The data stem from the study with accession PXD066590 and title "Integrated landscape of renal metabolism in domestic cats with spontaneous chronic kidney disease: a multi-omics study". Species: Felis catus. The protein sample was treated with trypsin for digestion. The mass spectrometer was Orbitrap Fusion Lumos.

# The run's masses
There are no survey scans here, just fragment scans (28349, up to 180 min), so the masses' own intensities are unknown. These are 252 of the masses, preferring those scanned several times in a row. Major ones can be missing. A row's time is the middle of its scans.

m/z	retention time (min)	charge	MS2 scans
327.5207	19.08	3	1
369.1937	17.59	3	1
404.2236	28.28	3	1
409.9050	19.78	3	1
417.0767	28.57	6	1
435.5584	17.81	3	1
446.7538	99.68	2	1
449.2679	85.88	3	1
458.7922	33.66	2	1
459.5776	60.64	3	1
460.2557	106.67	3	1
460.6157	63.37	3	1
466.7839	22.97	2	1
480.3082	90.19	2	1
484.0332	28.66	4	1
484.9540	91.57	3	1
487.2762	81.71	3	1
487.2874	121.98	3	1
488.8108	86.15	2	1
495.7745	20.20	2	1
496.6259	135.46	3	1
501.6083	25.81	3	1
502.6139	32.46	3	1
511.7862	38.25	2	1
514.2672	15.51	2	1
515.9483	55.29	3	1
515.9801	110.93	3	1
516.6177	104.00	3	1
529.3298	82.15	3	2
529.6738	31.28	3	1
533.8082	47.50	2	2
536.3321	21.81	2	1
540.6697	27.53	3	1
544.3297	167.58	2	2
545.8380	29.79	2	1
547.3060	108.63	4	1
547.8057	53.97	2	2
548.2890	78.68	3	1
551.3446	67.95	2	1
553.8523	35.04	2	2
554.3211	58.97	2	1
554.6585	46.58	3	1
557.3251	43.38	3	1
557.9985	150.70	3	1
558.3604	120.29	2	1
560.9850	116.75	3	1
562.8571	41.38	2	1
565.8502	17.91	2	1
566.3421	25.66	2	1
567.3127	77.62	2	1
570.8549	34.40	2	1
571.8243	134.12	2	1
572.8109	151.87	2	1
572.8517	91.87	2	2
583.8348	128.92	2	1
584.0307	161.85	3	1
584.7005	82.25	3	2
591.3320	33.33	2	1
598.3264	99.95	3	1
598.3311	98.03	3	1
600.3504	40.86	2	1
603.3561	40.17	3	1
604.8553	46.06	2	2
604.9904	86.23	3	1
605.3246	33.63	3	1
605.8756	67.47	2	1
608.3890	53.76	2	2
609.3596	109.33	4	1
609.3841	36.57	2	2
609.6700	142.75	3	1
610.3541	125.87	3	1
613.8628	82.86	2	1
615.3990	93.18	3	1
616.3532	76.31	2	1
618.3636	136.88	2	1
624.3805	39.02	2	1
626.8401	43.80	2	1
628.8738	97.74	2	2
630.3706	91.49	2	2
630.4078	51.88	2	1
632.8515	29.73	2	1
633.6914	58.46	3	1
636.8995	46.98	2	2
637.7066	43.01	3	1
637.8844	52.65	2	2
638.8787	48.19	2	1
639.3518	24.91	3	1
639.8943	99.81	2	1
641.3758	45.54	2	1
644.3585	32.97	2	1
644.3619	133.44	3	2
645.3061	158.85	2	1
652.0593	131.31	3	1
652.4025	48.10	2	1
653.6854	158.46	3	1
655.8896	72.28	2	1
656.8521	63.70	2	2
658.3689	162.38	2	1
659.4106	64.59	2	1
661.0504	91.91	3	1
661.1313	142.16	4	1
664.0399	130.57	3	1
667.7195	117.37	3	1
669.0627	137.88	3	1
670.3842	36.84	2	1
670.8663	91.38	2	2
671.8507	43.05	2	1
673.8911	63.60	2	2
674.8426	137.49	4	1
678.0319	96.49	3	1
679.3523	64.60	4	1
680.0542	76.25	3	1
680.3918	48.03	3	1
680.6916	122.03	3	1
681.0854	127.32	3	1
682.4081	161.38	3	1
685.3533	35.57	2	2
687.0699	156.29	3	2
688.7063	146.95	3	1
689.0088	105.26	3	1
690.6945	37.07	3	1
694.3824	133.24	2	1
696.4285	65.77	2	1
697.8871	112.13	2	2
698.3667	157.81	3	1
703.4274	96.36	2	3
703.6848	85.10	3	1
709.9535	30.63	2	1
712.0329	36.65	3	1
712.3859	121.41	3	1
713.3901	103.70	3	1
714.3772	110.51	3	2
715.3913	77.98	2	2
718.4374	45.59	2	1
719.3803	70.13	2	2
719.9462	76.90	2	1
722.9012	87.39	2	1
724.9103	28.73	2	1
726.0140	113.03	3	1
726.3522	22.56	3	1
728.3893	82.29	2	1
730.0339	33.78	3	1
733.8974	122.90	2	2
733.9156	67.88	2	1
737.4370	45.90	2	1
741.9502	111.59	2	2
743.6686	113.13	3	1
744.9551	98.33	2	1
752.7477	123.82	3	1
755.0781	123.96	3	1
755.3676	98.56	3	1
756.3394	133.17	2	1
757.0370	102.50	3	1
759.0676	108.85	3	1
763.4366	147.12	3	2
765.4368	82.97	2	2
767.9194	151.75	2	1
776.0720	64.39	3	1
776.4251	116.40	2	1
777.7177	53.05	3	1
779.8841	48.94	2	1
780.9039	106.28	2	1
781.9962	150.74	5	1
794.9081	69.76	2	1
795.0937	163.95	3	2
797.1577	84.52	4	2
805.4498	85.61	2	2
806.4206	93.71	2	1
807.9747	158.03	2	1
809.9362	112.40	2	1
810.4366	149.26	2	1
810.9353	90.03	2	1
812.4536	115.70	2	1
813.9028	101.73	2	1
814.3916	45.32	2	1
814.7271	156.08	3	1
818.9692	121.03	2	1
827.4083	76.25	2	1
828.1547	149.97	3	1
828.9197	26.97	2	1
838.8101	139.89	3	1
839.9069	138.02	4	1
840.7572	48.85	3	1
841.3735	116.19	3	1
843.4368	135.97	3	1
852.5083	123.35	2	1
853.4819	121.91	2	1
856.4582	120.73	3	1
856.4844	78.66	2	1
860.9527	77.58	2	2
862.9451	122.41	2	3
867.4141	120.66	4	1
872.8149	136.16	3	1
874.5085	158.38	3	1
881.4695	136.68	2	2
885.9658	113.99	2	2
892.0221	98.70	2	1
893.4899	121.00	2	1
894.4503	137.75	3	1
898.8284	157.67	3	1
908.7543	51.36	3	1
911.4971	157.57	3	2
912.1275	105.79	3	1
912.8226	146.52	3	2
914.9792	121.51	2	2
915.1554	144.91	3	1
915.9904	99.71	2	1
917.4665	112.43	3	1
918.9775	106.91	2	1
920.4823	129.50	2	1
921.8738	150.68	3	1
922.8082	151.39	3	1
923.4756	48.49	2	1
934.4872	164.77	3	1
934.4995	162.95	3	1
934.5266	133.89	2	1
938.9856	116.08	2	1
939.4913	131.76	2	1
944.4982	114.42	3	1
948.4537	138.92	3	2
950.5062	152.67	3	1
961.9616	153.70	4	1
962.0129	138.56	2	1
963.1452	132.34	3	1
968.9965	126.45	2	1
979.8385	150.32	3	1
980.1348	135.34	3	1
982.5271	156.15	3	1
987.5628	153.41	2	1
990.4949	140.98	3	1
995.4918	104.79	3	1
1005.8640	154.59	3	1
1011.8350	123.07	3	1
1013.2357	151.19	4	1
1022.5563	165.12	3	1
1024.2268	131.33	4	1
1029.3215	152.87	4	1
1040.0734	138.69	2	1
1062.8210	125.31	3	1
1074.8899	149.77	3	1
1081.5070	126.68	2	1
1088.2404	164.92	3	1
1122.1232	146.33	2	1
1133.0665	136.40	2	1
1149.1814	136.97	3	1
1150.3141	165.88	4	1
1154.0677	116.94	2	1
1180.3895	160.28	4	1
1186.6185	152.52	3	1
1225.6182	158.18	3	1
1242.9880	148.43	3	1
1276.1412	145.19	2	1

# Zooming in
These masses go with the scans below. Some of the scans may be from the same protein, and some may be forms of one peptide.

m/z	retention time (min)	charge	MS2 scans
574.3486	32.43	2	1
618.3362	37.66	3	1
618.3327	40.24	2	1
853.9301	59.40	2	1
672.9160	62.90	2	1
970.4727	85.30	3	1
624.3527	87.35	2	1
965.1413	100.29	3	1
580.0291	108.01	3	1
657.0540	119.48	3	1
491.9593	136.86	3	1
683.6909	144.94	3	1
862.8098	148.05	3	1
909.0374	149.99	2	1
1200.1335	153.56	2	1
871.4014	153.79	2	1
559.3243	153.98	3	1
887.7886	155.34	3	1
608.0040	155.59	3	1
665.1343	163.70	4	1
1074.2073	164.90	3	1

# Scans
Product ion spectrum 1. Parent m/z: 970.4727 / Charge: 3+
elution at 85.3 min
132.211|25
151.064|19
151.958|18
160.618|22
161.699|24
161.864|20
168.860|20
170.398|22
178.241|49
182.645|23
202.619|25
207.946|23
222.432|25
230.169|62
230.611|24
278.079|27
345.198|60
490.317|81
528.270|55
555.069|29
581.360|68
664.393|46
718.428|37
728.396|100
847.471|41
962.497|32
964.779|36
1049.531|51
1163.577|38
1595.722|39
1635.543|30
Call: [+229.1629]-THIM[+15.9949]PTEFSSC[+57.0215]PLNSDEEVNK[+229.1629]
Confidence: very likely, 90%
Not ruled out: none
From: Chromosome 11 open reading frame 54 (CD1H11orf54, A0ABI7XIT2)
Matched peaks:
230.169 → intact tag
490.317 → y2
528.270 → b7++
581.360 → b3
664.393 → b4-CH4SO
718.428 → y4
728.396 → b4
847.471 → y5
962.497 → y6
1049.531 → y7
1163.577 → y8

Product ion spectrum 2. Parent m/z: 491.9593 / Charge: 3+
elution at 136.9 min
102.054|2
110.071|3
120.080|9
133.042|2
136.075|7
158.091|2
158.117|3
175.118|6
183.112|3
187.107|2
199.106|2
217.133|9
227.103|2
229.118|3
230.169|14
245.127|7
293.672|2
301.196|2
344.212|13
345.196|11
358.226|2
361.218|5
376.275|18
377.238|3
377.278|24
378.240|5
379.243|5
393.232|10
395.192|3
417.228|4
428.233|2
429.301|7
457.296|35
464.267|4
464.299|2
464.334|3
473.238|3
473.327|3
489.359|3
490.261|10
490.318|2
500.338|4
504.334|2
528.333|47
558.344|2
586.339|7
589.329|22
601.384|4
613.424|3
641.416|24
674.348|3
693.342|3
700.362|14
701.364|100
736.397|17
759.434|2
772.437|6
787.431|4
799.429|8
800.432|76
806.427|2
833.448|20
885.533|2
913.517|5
Call: [+229.1629]-NLALPFVEVSR
Confidence: near certain, 99%
Not ruled out: none
From: Indoleamine 2,3-dioxygenase 2 (IDO2, A0ABI7ZW71)
Matched peaks:
102.054 → immonium E
120.080 → immonium F
158.091 → y1-NH3
175.118 → y1
230.169 → intact tag
245.127 → y2-NH3
344.212 → b1
361.218 → y3
417.228 → y7++
429.301 → a2
457.296 → b2
473.238 → y4-NH3
490.261 → y4
500.338 → a3
528.333 → b3
589.329 → y5
613.424 → a4
641.416 → b4
736.397 → y6
833.448 → y7
885.533 → b6

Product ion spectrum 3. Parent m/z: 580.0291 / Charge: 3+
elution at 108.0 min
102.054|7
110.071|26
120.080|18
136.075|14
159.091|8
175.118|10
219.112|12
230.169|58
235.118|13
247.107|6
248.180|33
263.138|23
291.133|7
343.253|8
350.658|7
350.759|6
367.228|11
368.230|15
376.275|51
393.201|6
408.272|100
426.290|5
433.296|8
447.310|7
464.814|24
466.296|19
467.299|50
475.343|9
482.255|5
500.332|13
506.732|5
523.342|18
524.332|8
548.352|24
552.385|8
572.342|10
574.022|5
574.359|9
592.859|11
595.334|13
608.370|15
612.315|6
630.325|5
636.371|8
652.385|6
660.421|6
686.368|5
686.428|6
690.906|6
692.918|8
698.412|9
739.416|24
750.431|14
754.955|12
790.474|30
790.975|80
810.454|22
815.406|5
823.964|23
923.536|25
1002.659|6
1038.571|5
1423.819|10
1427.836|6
Call: [+229.1629]-LK[+229.1629]DIASEFK[+229.1629]
Confidence: near certain, 99%
Not ruled out: none
From: GB1/RHD3-type G domain-containing protein (ATL3, A0ABI8AGF4)
Matched peaks:
102.054 → immonium E
120.080 → immonium F
230.169 → intact tag
343.253 → b1
350.759 → b2++
376.275 → y1
408.272 → b3++
464.814 → b4++
500.332 → b5++
523.342 → y2
574.022 → precursor-H2O+++
574.359 → precursor-H2O+++ M+1
608.370 → b7++
652.385 → y3
698.412 → y8++
739.416 → y4
810.454 → y5
923.536 → y6
1038.571 → y7

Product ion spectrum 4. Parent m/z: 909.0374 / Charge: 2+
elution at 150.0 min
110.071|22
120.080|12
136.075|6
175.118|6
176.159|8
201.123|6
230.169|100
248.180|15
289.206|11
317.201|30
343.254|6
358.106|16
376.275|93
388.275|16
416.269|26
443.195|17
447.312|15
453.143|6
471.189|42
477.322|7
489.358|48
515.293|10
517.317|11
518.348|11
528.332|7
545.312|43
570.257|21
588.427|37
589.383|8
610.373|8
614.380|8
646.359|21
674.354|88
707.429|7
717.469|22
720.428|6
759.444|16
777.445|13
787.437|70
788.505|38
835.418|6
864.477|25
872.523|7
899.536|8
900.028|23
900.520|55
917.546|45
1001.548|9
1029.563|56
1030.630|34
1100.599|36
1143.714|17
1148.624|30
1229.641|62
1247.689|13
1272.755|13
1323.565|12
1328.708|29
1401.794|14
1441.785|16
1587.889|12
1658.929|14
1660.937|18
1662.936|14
Call: [+229.1629]-SVEELLEAEVLK[+229.1629]
Confidence: near certain, 99%
Not ruled out: none
From: Ribosome receptor lysine/proline rich domain-containing protein (KTN1, A0ABI7YP03)
Matched peaks:
230.169 → intact tag
289.206 → a1
317.201 → b1
376.275 → y1
388.275 → a2
416.269 → b2
489.358 → y2
517.317 → a3
545.312 → b3
588.427 → y3
646.359 → a4
674.354 → b4
717.469 → y4
759.444 → a5
787.437 → b5
788.505 → y5
872.523 → a6
899.536 → y6-H2O
900.028 → precursor-H2O++
900.520 → b6
917.546 → y6
1029.563 → b7
1030.630 → y7
1100.599 → b8
1143.714 → y8
1229.641 → b9
1272.755 → y9
1328.708 → b10
1401.794 → y10
1441.785 → b11

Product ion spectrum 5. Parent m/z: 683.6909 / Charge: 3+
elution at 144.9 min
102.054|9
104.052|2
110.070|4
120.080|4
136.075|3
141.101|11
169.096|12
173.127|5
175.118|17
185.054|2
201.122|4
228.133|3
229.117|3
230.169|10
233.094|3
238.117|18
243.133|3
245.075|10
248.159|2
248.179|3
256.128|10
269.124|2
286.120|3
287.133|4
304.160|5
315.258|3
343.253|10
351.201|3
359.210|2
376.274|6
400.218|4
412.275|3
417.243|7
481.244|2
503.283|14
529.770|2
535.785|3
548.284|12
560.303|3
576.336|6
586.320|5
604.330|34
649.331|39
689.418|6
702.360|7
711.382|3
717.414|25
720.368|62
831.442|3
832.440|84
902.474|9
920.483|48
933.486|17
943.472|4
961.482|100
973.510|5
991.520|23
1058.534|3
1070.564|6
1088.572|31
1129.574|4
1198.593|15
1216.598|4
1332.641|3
Call: [+229.1629]-LC[+57.0215]TLDEPASLATMIER
Confidence: near certain, 99%
Not ruled out: none
From: NIF3-like protein 1 (NIF3L1, A0ABI7ZZB8)
Matched peaks:
102.054 → immonium E
104.052 → immonium M
141.101 → int. PA-CO
169.096 → int. PA
173.127 → int. SL-CO
175.118 → y1
201.122 → int. SL
229.117 → int. LD
230.169 → intact tag
233.094 → int. TM
238.117 → int. PAS-H2O
243.133 → int. IE
245.075 → int. DE
256.128 → int. PAS
287.133 → y2-NH3
304.160 → y2
315.258 → a1
343.253 → b1
400.218 → y3-NH3
417.243 → y3
503.283 → b2
535.785 → y10-H2O++
548.284 → y4
576.336 → a3
586.320 → b3-H2O
604.330 → b3
649.331 → y5
689.418 → a4
702.360 → y6-H2O
717.414 → b4
720.368 → y6
832.440 → b5
902.474 → y8-H2O
920.483 → y8
933.486 → a6
943.472 → b6-H2O
961.482 → b6
973.510 → y9-H2O
991.520 → y9
1058.534 → b7
1070.564 → y10-H2O
1088.572 → y10
1129.574 → b8
1198.593 → b9-H2O
1216.598 → b9
1332.641 → y12

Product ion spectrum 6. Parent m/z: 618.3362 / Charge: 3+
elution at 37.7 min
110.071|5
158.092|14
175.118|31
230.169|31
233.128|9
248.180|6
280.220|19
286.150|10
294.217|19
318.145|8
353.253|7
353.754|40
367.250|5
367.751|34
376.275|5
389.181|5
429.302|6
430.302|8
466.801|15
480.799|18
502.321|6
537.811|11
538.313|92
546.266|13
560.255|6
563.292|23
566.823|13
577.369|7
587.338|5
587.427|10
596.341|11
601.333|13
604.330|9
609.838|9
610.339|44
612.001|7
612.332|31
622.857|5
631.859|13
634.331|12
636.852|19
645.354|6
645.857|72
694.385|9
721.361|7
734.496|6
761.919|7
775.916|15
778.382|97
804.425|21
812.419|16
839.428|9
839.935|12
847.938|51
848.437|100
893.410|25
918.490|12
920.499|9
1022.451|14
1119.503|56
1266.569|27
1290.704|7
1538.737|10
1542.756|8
Call: [+229.1629]-K[+229.1629]FPEDGSAPYGAR
Confidence: near certain, 99%
Not ruled out: none
From: Fructose-1,6-bisphosphatase isozyme 2 (FBP2, A0ABI7WG32)
Matched peaks:
158.092 → y1-NH3
175.118 → y1
230.169 → intact tag
286.150 → y3-NH3
294.217 → b1++
318.145 → int. PYG
367.751 → b2++
389.181 → int. APYG
480.799 → b4++
538.313 → b5++
546.266 → y5-NH3
560.255 → y11++
563.292 → y5
566.823 → b6++
587.427 → b1
601.333 → b7-H2O++
610.339 → b7++
612.332 → precursor-H2O+++
634.331 → y6
636.852 → b8-H2O++
645.857 → b8++
694.385 → b9++
721.361 → y7
734.496 → b2
775.916 → b10++
778.382 → y8
804.425 → b11++
893.410 → y9
1022.451 → y10
1119.503 → y11
1266.569 → y12
1290.704 → b8

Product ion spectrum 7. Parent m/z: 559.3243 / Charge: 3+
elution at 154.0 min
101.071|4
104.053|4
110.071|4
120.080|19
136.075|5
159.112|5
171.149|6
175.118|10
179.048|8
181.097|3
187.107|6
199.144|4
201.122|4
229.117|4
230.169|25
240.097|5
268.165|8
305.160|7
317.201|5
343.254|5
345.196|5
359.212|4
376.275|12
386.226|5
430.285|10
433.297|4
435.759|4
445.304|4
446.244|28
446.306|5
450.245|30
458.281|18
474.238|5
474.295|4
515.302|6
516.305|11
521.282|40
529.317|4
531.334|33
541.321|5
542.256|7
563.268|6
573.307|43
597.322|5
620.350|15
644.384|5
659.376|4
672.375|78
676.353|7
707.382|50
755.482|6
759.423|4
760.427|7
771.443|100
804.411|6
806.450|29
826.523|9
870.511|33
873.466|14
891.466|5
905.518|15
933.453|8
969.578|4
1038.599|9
Call: [+229.1629]-DLDVVVVSVAGAFR
Confidence: near certain, 99%
Not ruled out: none
From: GB1/RHD3-type G domain-containing protein (ATL3, A0ABI8AGF4)
Matched peaks:
120.080 → immonium F
159.112 → int. VS-CO
171.149 → int. VV-CO
175.118 → y1
187.107 → int. VS
199.144 → int. VV
201.122 → int. LD-CO
229.117 → int. LD
230.169 → intact tag
305.160 → y2-NH3
317.201 → a1
345.196 → b1
430.285 → a2
450.245 → y4
458.281 → b2
521.282 → y5
573.307 → b3
620.350 → y6
644.384 → a4
672.375 → b4
707.382 → y7
771.443 → b5
806.450 → y8
870.511 → b6
905.518 → y9
969.578 → b7
1038.599 → b8-H2O

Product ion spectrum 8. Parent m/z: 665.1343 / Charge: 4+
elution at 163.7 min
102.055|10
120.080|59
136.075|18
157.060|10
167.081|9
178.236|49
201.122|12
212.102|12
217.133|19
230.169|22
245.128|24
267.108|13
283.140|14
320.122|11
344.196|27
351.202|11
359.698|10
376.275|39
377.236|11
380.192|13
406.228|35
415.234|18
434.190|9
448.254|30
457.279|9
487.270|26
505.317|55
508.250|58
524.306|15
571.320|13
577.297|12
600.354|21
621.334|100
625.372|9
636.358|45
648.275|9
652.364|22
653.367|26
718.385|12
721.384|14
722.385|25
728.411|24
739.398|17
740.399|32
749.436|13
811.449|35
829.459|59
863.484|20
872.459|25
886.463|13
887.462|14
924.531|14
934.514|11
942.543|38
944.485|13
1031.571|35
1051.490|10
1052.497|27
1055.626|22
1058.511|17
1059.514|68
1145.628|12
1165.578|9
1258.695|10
Call: [+229.1629]-EQLQTLIPFVLNPANLMEK[+229.1629] via the M+1 peak
Confidence: near certain, 99%
Not ruled out: none
From: GB1/RHD3-type G domain-containing protein (ATL3, A0ABI8AGF4)
Matched peaks:
102.055 → immonium E
120.080 → immonium F
212.102 → int. NP
217.133 → int. PF-CO
230.169 → intact tag
245.128 → int. PF
283.140 → int. NPA
344.196 → int. PFV
376.275 → y1
457.279 → int. IPFV
487.270 → b2
505.317 → y2
571.320 → int. PFVLN
600.354 → b3
621.334 → y9-NH3++
636.358 → y3
728.411 → b4
749.436 → y4
811.449 → b5-H2O
829.459 → b5
863.484 → y5
924.531 → b6-H2O
934.514 → y6
942.543 → b6
1031.571 → y7
1055.626 → b7
1258.695 → y9

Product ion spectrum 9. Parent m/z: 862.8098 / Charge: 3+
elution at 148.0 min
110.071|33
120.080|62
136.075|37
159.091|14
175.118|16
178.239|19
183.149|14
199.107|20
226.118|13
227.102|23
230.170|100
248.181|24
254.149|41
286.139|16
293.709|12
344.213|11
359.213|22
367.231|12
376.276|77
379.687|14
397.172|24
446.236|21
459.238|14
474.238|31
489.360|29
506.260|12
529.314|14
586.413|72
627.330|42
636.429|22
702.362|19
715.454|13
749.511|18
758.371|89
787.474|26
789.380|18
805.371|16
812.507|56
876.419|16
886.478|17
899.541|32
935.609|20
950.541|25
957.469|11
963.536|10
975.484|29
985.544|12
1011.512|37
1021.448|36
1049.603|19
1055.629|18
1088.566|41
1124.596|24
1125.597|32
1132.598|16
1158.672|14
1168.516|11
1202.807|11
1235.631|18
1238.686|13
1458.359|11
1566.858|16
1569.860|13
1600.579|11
Call: [+229.1629]-DNPAMPVGLIYEGVSPEPLK[+229.1629] via the M+2 peak
Confidence: near certain, 98%
Not ruled out: none
From: Indoleamine 2,3-dioxygenase 2 (IDO2, A0ABI7ZW71)
Matched peaks:
136.075 → immonium Y
230.170 → intact tag
254.149 → int. PVG
286.139 → int. EGV
293.709 → y3++
367.231 → int. PVGL
376.276 → y1
459.238 → b2
489.360 → y2
586.413 → y3
627.330 → b4
715.454 → y4
758.371 → b5
812.507 → y5
899.541 → y6
1011.512 → b8
1055.629 → y8
1124.596 → b9
1125.597 → b9 M+1

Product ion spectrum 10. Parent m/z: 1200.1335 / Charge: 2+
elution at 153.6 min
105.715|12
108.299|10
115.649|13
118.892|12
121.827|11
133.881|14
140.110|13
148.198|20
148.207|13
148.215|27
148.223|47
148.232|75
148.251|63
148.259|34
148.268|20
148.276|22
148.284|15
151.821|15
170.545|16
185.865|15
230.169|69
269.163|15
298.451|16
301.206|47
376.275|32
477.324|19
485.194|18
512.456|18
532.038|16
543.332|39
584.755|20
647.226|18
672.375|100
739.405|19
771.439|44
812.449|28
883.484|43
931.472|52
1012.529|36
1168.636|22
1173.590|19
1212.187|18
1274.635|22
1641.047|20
Call: [+229.1629]-ALEEVC[+57.0215]IETIEAGFMTK[+229.1629]
Confidence: near certain, 99%
Not ruled out: none
From: Isocitrate dehydrogenase [NADP] (IDH1, A0ABI7YFB6)
Matched peaks:
230.169 → intact tag
301.206 → b1
376.275 → y1
477.324 → y2
543.332 → b3
672.375 → b4
771.439 → b5
812.449 → y5
883.484 → y6
931.472 → b6
1012.529 → y7
1173.590 → b8
1274.635 → b9

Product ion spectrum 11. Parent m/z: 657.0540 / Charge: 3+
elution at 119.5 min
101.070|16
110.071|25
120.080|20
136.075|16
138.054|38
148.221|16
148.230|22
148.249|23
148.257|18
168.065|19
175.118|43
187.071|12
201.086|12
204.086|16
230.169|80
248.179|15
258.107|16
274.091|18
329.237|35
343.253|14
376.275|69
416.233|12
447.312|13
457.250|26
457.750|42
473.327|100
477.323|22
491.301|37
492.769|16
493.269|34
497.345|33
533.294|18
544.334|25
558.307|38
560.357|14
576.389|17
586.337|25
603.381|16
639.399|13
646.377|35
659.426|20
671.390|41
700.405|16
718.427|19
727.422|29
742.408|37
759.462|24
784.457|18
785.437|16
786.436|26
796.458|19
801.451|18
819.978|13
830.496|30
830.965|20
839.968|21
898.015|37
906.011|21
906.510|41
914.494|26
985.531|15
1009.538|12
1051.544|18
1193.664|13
Call: [+229.1629]-TAMLLALQRPELVER
Confidence: near certain, 99%
Not ruled out: none
From: sn-1-specific diacylglycerol lipase ABHD11 (ABHD11, A0ABI8A0M6)
Matched peaks:
101.070 → immonium Q
175.118 → y1
230.169 → intact tag
533.294 → b3
646.377 → b4
718.427 → b11-H2O++
727.422 → b11++
742.408 → y6
759.462 → b5
784.457 → y13++
819.978 → y14++
830.496 → b6
898.015 → b14++
1009.538 → y8-NH3
1193.664 → y10-NH3

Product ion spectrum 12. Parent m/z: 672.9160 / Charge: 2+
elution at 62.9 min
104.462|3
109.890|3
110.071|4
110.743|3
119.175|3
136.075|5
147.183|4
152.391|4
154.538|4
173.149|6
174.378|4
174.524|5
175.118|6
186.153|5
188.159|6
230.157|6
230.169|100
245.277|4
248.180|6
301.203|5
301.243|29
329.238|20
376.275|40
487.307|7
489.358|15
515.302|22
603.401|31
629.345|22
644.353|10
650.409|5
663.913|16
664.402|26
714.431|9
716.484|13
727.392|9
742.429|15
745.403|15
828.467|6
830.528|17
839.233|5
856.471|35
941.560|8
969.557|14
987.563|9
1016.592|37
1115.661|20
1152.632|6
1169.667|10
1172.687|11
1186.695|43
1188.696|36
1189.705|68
Call: [+229.1629]-VGENLNIK[+229.1629]
Confidence: near certain, 99%
Not ruled out: none
From: Isocitrate dehydrogenase [NADP] (IDH1, A0ABI7YFB6)
Matched peaks:
230.169 → intact tag
301.243 → a1
329.238 → b1
376.275 → y1
487.307 → a3
489.358 → y2
515.302 → b3
603.401 → y3
629.345 → b4
663.913 → precursor-H2O++
664.402 → precursor-NH3++
714.431 → a5
716.484 → y4
742.429 → b5
830.528 → y5
856.471 → b6
941.560 → y6-H2O
969.557 → b7
1016.592 → y7

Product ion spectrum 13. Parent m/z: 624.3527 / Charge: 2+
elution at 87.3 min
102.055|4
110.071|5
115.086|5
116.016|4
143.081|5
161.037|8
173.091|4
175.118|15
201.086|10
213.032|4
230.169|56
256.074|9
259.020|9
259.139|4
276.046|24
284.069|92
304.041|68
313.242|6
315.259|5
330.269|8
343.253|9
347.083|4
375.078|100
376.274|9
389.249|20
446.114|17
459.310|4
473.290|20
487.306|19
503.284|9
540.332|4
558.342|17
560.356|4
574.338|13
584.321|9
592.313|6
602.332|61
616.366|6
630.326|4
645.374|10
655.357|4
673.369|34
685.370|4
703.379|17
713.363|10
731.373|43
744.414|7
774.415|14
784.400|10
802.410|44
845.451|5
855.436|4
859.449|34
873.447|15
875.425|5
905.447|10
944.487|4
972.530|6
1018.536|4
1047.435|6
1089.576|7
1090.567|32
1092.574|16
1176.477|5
Call: [+229.1629]-LC[+57.0215]IQDITR
Confidence: very likely, 90%
Not ruled out: none
From: Indoleamine 2,3-dioxygenase 2 (IDO2, A0ABI7ZW71)
Matched peaks:
175.118 → y1
230.169 → intact tag
259.139 → y2-NH3
315.259 → a1
343.253 → b1
389.249 → y3
503.284 → b2
616.366 → b3
859.449 → b5
905.447 → y7
972.530 → b6

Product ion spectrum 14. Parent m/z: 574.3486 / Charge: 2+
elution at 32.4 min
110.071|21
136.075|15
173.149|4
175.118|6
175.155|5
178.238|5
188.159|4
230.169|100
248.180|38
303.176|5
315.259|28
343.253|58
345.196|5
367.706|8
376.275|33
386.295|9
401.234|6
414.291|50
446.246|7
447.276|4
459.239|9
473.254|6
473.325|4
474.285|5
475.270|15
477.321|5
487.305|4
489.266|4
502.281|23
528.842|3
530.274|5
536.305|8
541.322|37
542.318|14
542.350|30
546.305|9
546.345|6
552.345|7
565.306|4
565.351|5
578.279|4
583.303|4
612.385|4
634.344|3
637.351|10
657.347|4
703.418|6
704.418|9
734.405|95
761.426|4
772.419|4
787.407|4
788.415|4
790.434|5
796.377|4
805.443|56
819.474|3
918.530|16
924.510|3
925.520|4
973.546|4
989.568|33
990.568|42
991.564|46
Call: [+229.1629]-LAQFRQR
Confidence: likely, 70%
Not ruled out: none
From: ELK domain-containing protein (AKAP9, A0ABI7WJN9), if the peptide is right
Matched peaks:
175.118 → y1
230.169 → intact tag
303.176 → y2
315.259 → a1
343.253 → b1
367.706 → y5++
386.295 → a2
414.291 → b2
542.350 → b3
734.405 → y5
788.415 → y6-NH3
805.443 → y6

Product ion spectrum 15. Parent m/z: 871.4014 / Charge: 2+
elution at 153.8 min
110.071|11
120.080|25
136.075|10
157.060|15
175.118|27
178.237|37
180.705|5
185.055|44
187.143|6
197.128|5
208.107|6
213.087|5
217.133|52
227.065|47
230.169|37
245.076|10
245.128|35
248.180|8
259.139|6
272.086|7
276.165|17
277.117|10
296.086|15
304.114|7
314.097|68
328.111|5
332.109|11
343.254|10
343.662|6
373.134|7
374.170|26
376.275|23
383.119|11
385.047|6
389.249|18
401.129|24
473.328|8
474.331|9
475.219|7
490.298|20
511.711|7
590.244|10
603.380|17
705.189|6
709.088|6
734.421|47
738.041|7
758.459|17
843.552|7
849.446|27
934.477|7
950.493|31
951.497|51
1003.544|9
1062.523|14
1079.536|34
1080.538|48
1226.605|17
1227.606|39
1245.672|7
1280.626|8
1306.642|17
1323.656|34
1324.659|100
Call: [+42.0106]-SDSSPFETDMLTLTR
Confidence: near certain, 99%
Not ruled out: none
From: Fructose-1,6-bisphosphatase isozyme 2 (FBP2, A0ABI7WG32)
Matched peaks:
120.080 → immonium F
175.118 → y1
217.133 → int. PF-CO
227.065 → b2-H2O
245.076 → b2
245.128 → int. PF
259.139 → y2-NH3
276.165 → y2
277.117 → int. FE
304.114 → a3
314.097 → b3-H2O
332.109 → b3
374.170 → int. PFE
389.249 → y3
401.129 → b4-H2O
475.219 → int. PFET
490.298 → y4
590.244 → int. PFETD
603.380 → y5
734.421 → y6
849.446 → y7
950.493 → y8
1079.536 → y9
1226.605 → y10
1323.656 → y11

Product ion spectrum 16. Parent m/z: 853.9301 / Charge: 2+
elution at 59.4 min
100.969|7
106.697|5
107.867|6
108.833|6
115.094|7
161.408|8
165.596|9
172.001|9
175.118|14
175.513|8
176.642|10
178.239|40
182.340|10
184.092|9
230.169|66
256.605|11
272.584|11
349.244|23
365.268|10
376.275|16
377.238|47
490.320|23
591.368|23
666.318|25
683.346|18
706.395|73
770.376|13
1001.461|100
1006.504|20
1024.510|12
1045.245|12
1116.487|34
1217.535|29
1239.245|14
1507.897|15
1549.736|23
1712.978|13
Call: [+229.1629]-FLTN[+0.9840]GSSSPPGQER
Confidence: near certain, 99%
Not ruled out: none
From: Myosin heavy chain 14 (MYH14, A0ABI8A7B1)
Matched peaks:
175.118 → y1
230.169 → intact tag
349.244 → a1
377.238 → b1
490.320 → b2
591.368 → b3
666.318 → y6-NH3
683.346 → y6
706.395 → b4
770.376 → y7
1001.461 → y10
1006.504 → b8-H2O
1024.510 → b8
1116.487 → y11
1217.535 → y12

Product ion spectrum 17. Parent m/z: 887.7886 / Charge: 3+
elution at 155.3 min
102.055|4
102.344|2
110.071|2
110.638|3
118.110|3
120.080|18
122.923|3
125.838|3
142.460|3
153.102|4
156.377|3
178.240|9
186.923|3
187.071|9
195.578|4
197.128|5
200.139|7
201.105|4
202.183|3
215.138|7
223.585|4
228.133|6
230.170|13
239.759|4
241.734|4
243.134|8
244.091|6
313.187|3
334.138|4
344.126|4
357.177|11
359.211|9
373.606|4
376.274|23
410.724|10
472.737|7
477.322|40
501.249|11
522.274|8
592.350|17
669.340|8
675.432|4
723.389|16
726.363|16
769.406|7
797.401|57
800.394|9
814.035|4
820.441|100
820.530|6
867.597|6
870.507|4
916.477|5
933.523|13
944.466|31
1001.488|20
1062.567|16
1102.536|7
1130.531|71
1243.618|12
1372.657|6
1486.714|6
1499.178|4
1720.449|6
Call: [+229.1629]-EYFGAFGEIENIELPMDTK[+229.1629]
Confidence: near certain, 99%
Not ruled out: none
From: RRM domain-containing protein (HNRNPDL, A0ABI7Z3V7)
Matched peaks:
102.055 → immonium E
120.080 → immonium F
187.071 → int. GE
200.139 → int. NI-CO
215.138 → int. EI-CO
228.133 → int. NI
230.170 → intact tag
243.134 → int. EI
244.091 → int. EN
334.138 → int. FGE
344.126 → int. PMD
357.177 → int. IEN
359.211 → b1
376.274 → y1
410.724 → y5++
477.322 → y2
522.274 → b2
592.350 → y3
669.340 → b3
723.389 → y4
726.363 → b4
769.406 → a5
797.401 → b5
820.441 → y5
916.477 → a6
933.523 → y6
944.466 → b6
1001.488 → b7
1062.567 → y7
1102.536 → a8
1130.531 → b8
1243.618 → b9
1372.657 → b10

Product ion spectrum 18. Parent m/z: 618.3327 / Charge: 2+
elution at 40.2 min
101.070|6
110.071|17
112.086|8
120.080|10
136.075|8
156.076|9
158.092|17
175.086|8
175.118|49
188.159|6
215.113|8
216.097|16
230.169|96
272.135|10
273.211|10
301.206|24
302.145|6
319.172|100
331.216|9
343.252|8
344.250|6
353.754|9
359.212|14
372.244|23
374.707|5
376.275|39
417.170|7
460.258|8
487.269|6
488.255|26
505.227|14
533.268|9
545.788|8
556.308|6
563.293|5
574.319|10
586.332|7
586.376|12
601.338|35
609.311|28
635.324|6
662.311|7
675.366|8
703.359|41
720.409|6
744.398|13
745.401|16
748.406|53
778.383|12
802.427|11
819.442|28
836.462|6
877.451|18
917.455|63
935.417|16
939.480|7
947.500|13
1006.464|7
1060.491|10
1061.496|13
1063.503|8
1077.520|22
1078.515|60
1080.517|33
Call: [+229.1629]-EEIFAQNR
Confidence: near certain, 99%
Not ruled out: none
From: Myosin heavy chain 14 (MYH14, A0ABI8A7B1)
Matched peaks:
101.070 → immonium Q
112.086 → immonium R-NH3
120.080 → immonium F
158.092 → y1-NH3
175.118 → y1
230.169 → intact tag
272.135 → y2-NH3
331.216 → a1
359.212 → b1
374.707 → y6++
460.258 → a2
488.255 → b2
601.338 → b3
635.324 → y5
720.409 → a4
748.406 → b4
819.442 → b5
877.451 → y7
947.500 → b6

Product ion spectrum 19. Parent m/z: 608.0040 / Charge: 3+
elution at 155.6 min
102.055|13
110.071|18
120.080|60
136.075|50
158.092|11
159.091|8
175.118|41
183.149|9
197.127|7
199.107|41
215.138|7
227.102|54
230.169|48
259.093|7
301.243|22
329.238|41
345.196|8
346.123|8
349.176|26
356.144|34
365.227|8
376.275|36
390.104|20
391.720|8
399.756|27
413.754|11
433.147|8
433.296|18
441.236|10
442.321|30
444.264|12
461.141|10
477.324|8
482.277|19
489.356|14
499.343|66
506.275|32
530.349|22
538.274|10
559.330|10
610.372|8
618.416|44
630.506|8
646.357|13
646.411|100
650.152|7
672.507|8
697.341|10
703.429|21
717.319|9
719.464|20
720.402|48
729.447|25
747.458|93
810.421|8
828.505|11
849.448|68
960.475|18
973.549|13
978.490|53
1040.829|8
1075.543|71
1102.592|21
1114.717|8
Call: [+229.1629]-VLGFTPEEITSMLR
Confidence: near certain, 99%
Not ruled out: none
From: Myosin heavy chain 14 (MYH14, A0ABI8A7B1)
Matched peaks:
102.055 → immonium E
120.080 → immonium F
158.092 → y1-NH3
175.118 → y1
197.127 → int. IT-H2O
199.107 → int. TP
215.138 → int. IT
227.102 → int. PE
230.169 → intact tag
259.093 → int. EE
301.243 → a1
329.238 → b1
356.144 → int. PEE
442.321 → b2
499.343 → b3
506.275 → y4
538.274 → y9++
618.416 → a4
646.411 → b4
719.464 → a5
720.402 → y6
729.447 → b5-H2O
747.458 → b5
849.448 → y7
960.475 → y8-H2O
973.549 → b7
978.490 → y8
1075.543 → y9
1102.592 → b8

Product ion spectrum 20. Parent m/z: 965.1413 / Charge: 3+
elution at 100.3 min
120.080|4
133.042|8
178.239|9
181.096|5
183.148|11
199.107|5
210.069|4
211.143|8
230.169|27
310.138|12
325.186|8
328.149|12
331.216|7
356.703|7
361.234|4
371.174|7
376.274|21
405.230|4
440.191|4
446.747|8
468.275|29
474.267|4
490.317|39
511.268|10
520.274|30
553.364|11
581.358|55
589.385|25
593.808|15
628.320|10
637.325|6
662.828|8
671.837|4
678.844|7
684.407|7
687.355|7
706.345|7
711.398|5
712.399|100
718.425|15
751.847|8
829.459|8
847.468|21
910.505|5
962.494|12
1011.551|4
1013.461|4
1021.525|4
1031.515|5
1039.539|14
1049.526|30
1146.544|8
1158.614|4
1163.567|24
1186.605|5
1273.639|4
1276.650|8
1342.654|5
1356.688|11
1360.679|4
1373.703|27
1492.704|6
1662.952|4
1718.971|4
Compared with scan 1, this peptide measures about 15.99 Da lighter. Shared peaks include scan 1's b3, y2, y4, y5, y6, y7 and y8. Shifted by that mass, divided by the ion's charge: scan 1's b4 to 712.399, b7++ to 520.274.
Call: [+229.1629]-THIMPTEFSSC[+57.0215]PLNSDEEVNK[+229.1629]
Confidence: near certain, 99%
Not ruled out: none
From: Chromosome 11 open reading frame 54 (CD1H11orf54, A0ABI7XIT2)
Matched peaks:
120.080 → immonium F
133.042 → immonium C(cam)
181.096 → int. PT-H2O
183.148 → int. PL-CO
199.107 → int. PT
211.143 → int. PL
230.169 → intact tag
310.138 → int. PTE-H2O
325.186 → int. PLN
328.149 → int. PTE
331.216 → b1
356.703 → b4++
371.174 → int. C[+57.0215]PL
376.274 → y1
405.230 → b5++
446.747 → b6-H2O++
468.275 → b2
490.317 → y2
511.268 → b7-H2O++
520.274 → b7++
553.364 → a3
581.358 → b3
589.385 → y3
593.808 → b8++
628.320 → b9-H2O++
637.325 → b9++
671.837 → b10-H2O++
678.844 → y10-NH3++
684.407 → a4
687.355 → y10++
712.399 → b4
718.425 → y4
751.847 → b11-H2O++
829.459 → y5-H2O
847.468 → y5
910.505 → b6
962.494 → y6
1011.551 → a7
1021.525 → b7-H2O
1031.515 → y7-H2O
1039.539 → b7
1049.526 → y7
1146.544 → y8-NH3
1158.614 → a8
1163.567 → y8
1186.605 → b8
1273.639 → b9
1276.650 → y9
1342.654 → b10-H2O
1356.688 → y10-NH3
1360.679 → b10
1373.703 → y10

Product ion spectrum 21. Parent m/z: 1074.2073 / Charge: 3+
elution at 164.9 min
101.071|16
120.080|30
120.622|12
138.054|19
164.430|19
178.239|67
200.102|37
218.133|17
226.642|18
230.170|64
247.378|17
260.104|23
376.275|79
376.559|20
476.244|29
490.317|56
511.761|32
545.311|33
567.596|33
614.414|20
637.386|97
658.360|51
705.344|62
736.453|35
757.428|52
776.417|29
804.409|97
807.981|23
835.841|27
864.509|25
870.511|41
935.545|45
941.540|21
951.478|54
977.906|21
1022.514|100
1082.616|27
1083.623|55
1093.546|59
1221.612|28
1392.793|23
Call: [+229.1629]-TDVC[+57.0215]VFAAQEDLETMQAFAQVFNK[+229.1629]
Confidence: near certain, 99%
Not ruled out: none
From: Basic leucine zipper and W2 domains 1 (A0ABI7ZY11)
Matched peaks:
101.071 → immonium Q
120.080 → immonium F
200.102 → int. AQ
230.170 → intact tag
260.104 → int. VC[+57.0215]
376.275 → y1
490.317 → y2
545.311 → b3
637.386 → y3
705.344 → b4
736.453 → y4
776.417 → a5
804.409 → b5
864.509 → y5
935.545 → y6
951.478 → b6
1022.514 → b7
1082.616 → y7
1093.546 → b8
1221.612 → b9

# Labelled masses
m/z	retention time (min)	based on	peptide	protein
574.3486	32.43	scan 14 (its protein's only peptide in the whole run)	[+229.1629]-LAQFRQR (uncertain)	AKAP9, if the peptide is right (rests on one peptide)
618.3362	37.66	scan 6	[+229.1629]-K[+229.1629]FPEDGSAPYGAR	FBP2
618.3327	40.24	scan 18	[+229.1629]-EEIFAQNR	MYH14
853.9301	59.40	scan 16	[+229.1629]-FLTN[+0.9840]GSSSPPGQER	MYH14
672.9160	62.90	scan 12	[+229.1629]-VGENLNIK[+229.1629]	IDH1
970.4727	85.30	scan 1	[+229.1629]-THIM[+15.9949]PTEFSSC[+57.0215]PLNSDEEVNK[+229.1629]	CD1H11orf54
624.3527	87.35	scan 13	[+229.1629]-LC[+57.0215]IQDITR	IDO2
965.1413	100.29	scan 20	[+229.1629]-THIMPTEFSSC[+57.0215]PLNSDEEVNK[+229.1629]	CD1H11orf54
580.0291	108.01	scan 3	[+229.1629]-LK[+229.1629]DIASEFK[+229.1629]	ATL3
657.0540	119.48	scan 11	[+229.1629]-TAMLLALQRPELVER	ABHD11
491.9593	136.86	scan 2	[+229.1629]-NLALPFVEVSR	IDO2
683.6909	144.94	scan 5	[+229.1629]-LC[+57.0215]TLDEPASLATMIER	NIF3L1
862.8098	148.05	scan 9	[+229.1629]-DNPAMPVGLIYEGVSPEPLK[+229.1629] via the M+2 peak	IDO2
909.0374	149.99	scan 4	[+229.1629]-SVEELLEAEVLK[+229.1629]	KTN1
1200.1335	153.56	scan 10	[+229.1629]-ALEEVC[+57.0215]IETIEAGFMTK[+229.1629]	IDH1
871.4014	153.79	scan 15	[+42.0106]-SDSSPFETDMLTLTR	FBP2
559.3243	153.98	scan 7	[+229.1629]-DLDVVVVSVAGAFR	ATL3
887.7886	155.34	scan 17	[+229.1629]-EYFGAFGEIENIELPMDTK[+229.1629]	HNRNPDL
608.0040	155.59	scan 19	[+229.1629]-VLGFTPEEITSMLR	MYH14
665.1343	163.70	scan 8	[+229.1629]-EQLQTLIPFVLNPANLMEK[+229.1629] via the M+1 peak	ATL3
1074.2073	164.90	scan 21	[+229.1629]-TDVC[+57.0215]VFAAQEDLETMQAFAQVFNK[+229.1629]	Basic leucine zipper and W2 domains 1 (A0ABI7ZY11)

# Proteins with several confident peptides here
- Scans 2, 9 and 13: 3 peptides of Indoleamine 2,3-dioxygenase 2 (IDO2, A0ABI7ZW71). These scans cover residues 110-120, 209-216 and 255-274 of its 419 residues.
- Scans 3, 7 and 8: 3 peptides of GB1/RHD3-type G domain-containing protein (ATL3, A0ABI8AGF4). These scans cover residues 39-52 and 264-291 of its 523 residues.
- Scans 6 and 15: 2 peptides of Fructose-1,6-bisphosphatase isozyme 2 (FBP2, A0ABI7WG32). These scans cover residues 2-16 and 232-244 of its 339 residues.
- Scans 10 and 12: 2 peptides of Isocitrate dehydrogenase [NADP] (IDH1, A0ABI7YFB6). These scans cover residues 369-385 and 412-419 of its 425 residues.
- Scans 16, 18 and 19: 3 peptides of Myosin heavy chain 14 (MYH14, A0ABI8A7B1). These scans cover residues 337-350, 362-375 and 1637-1644 of its 1949 residues.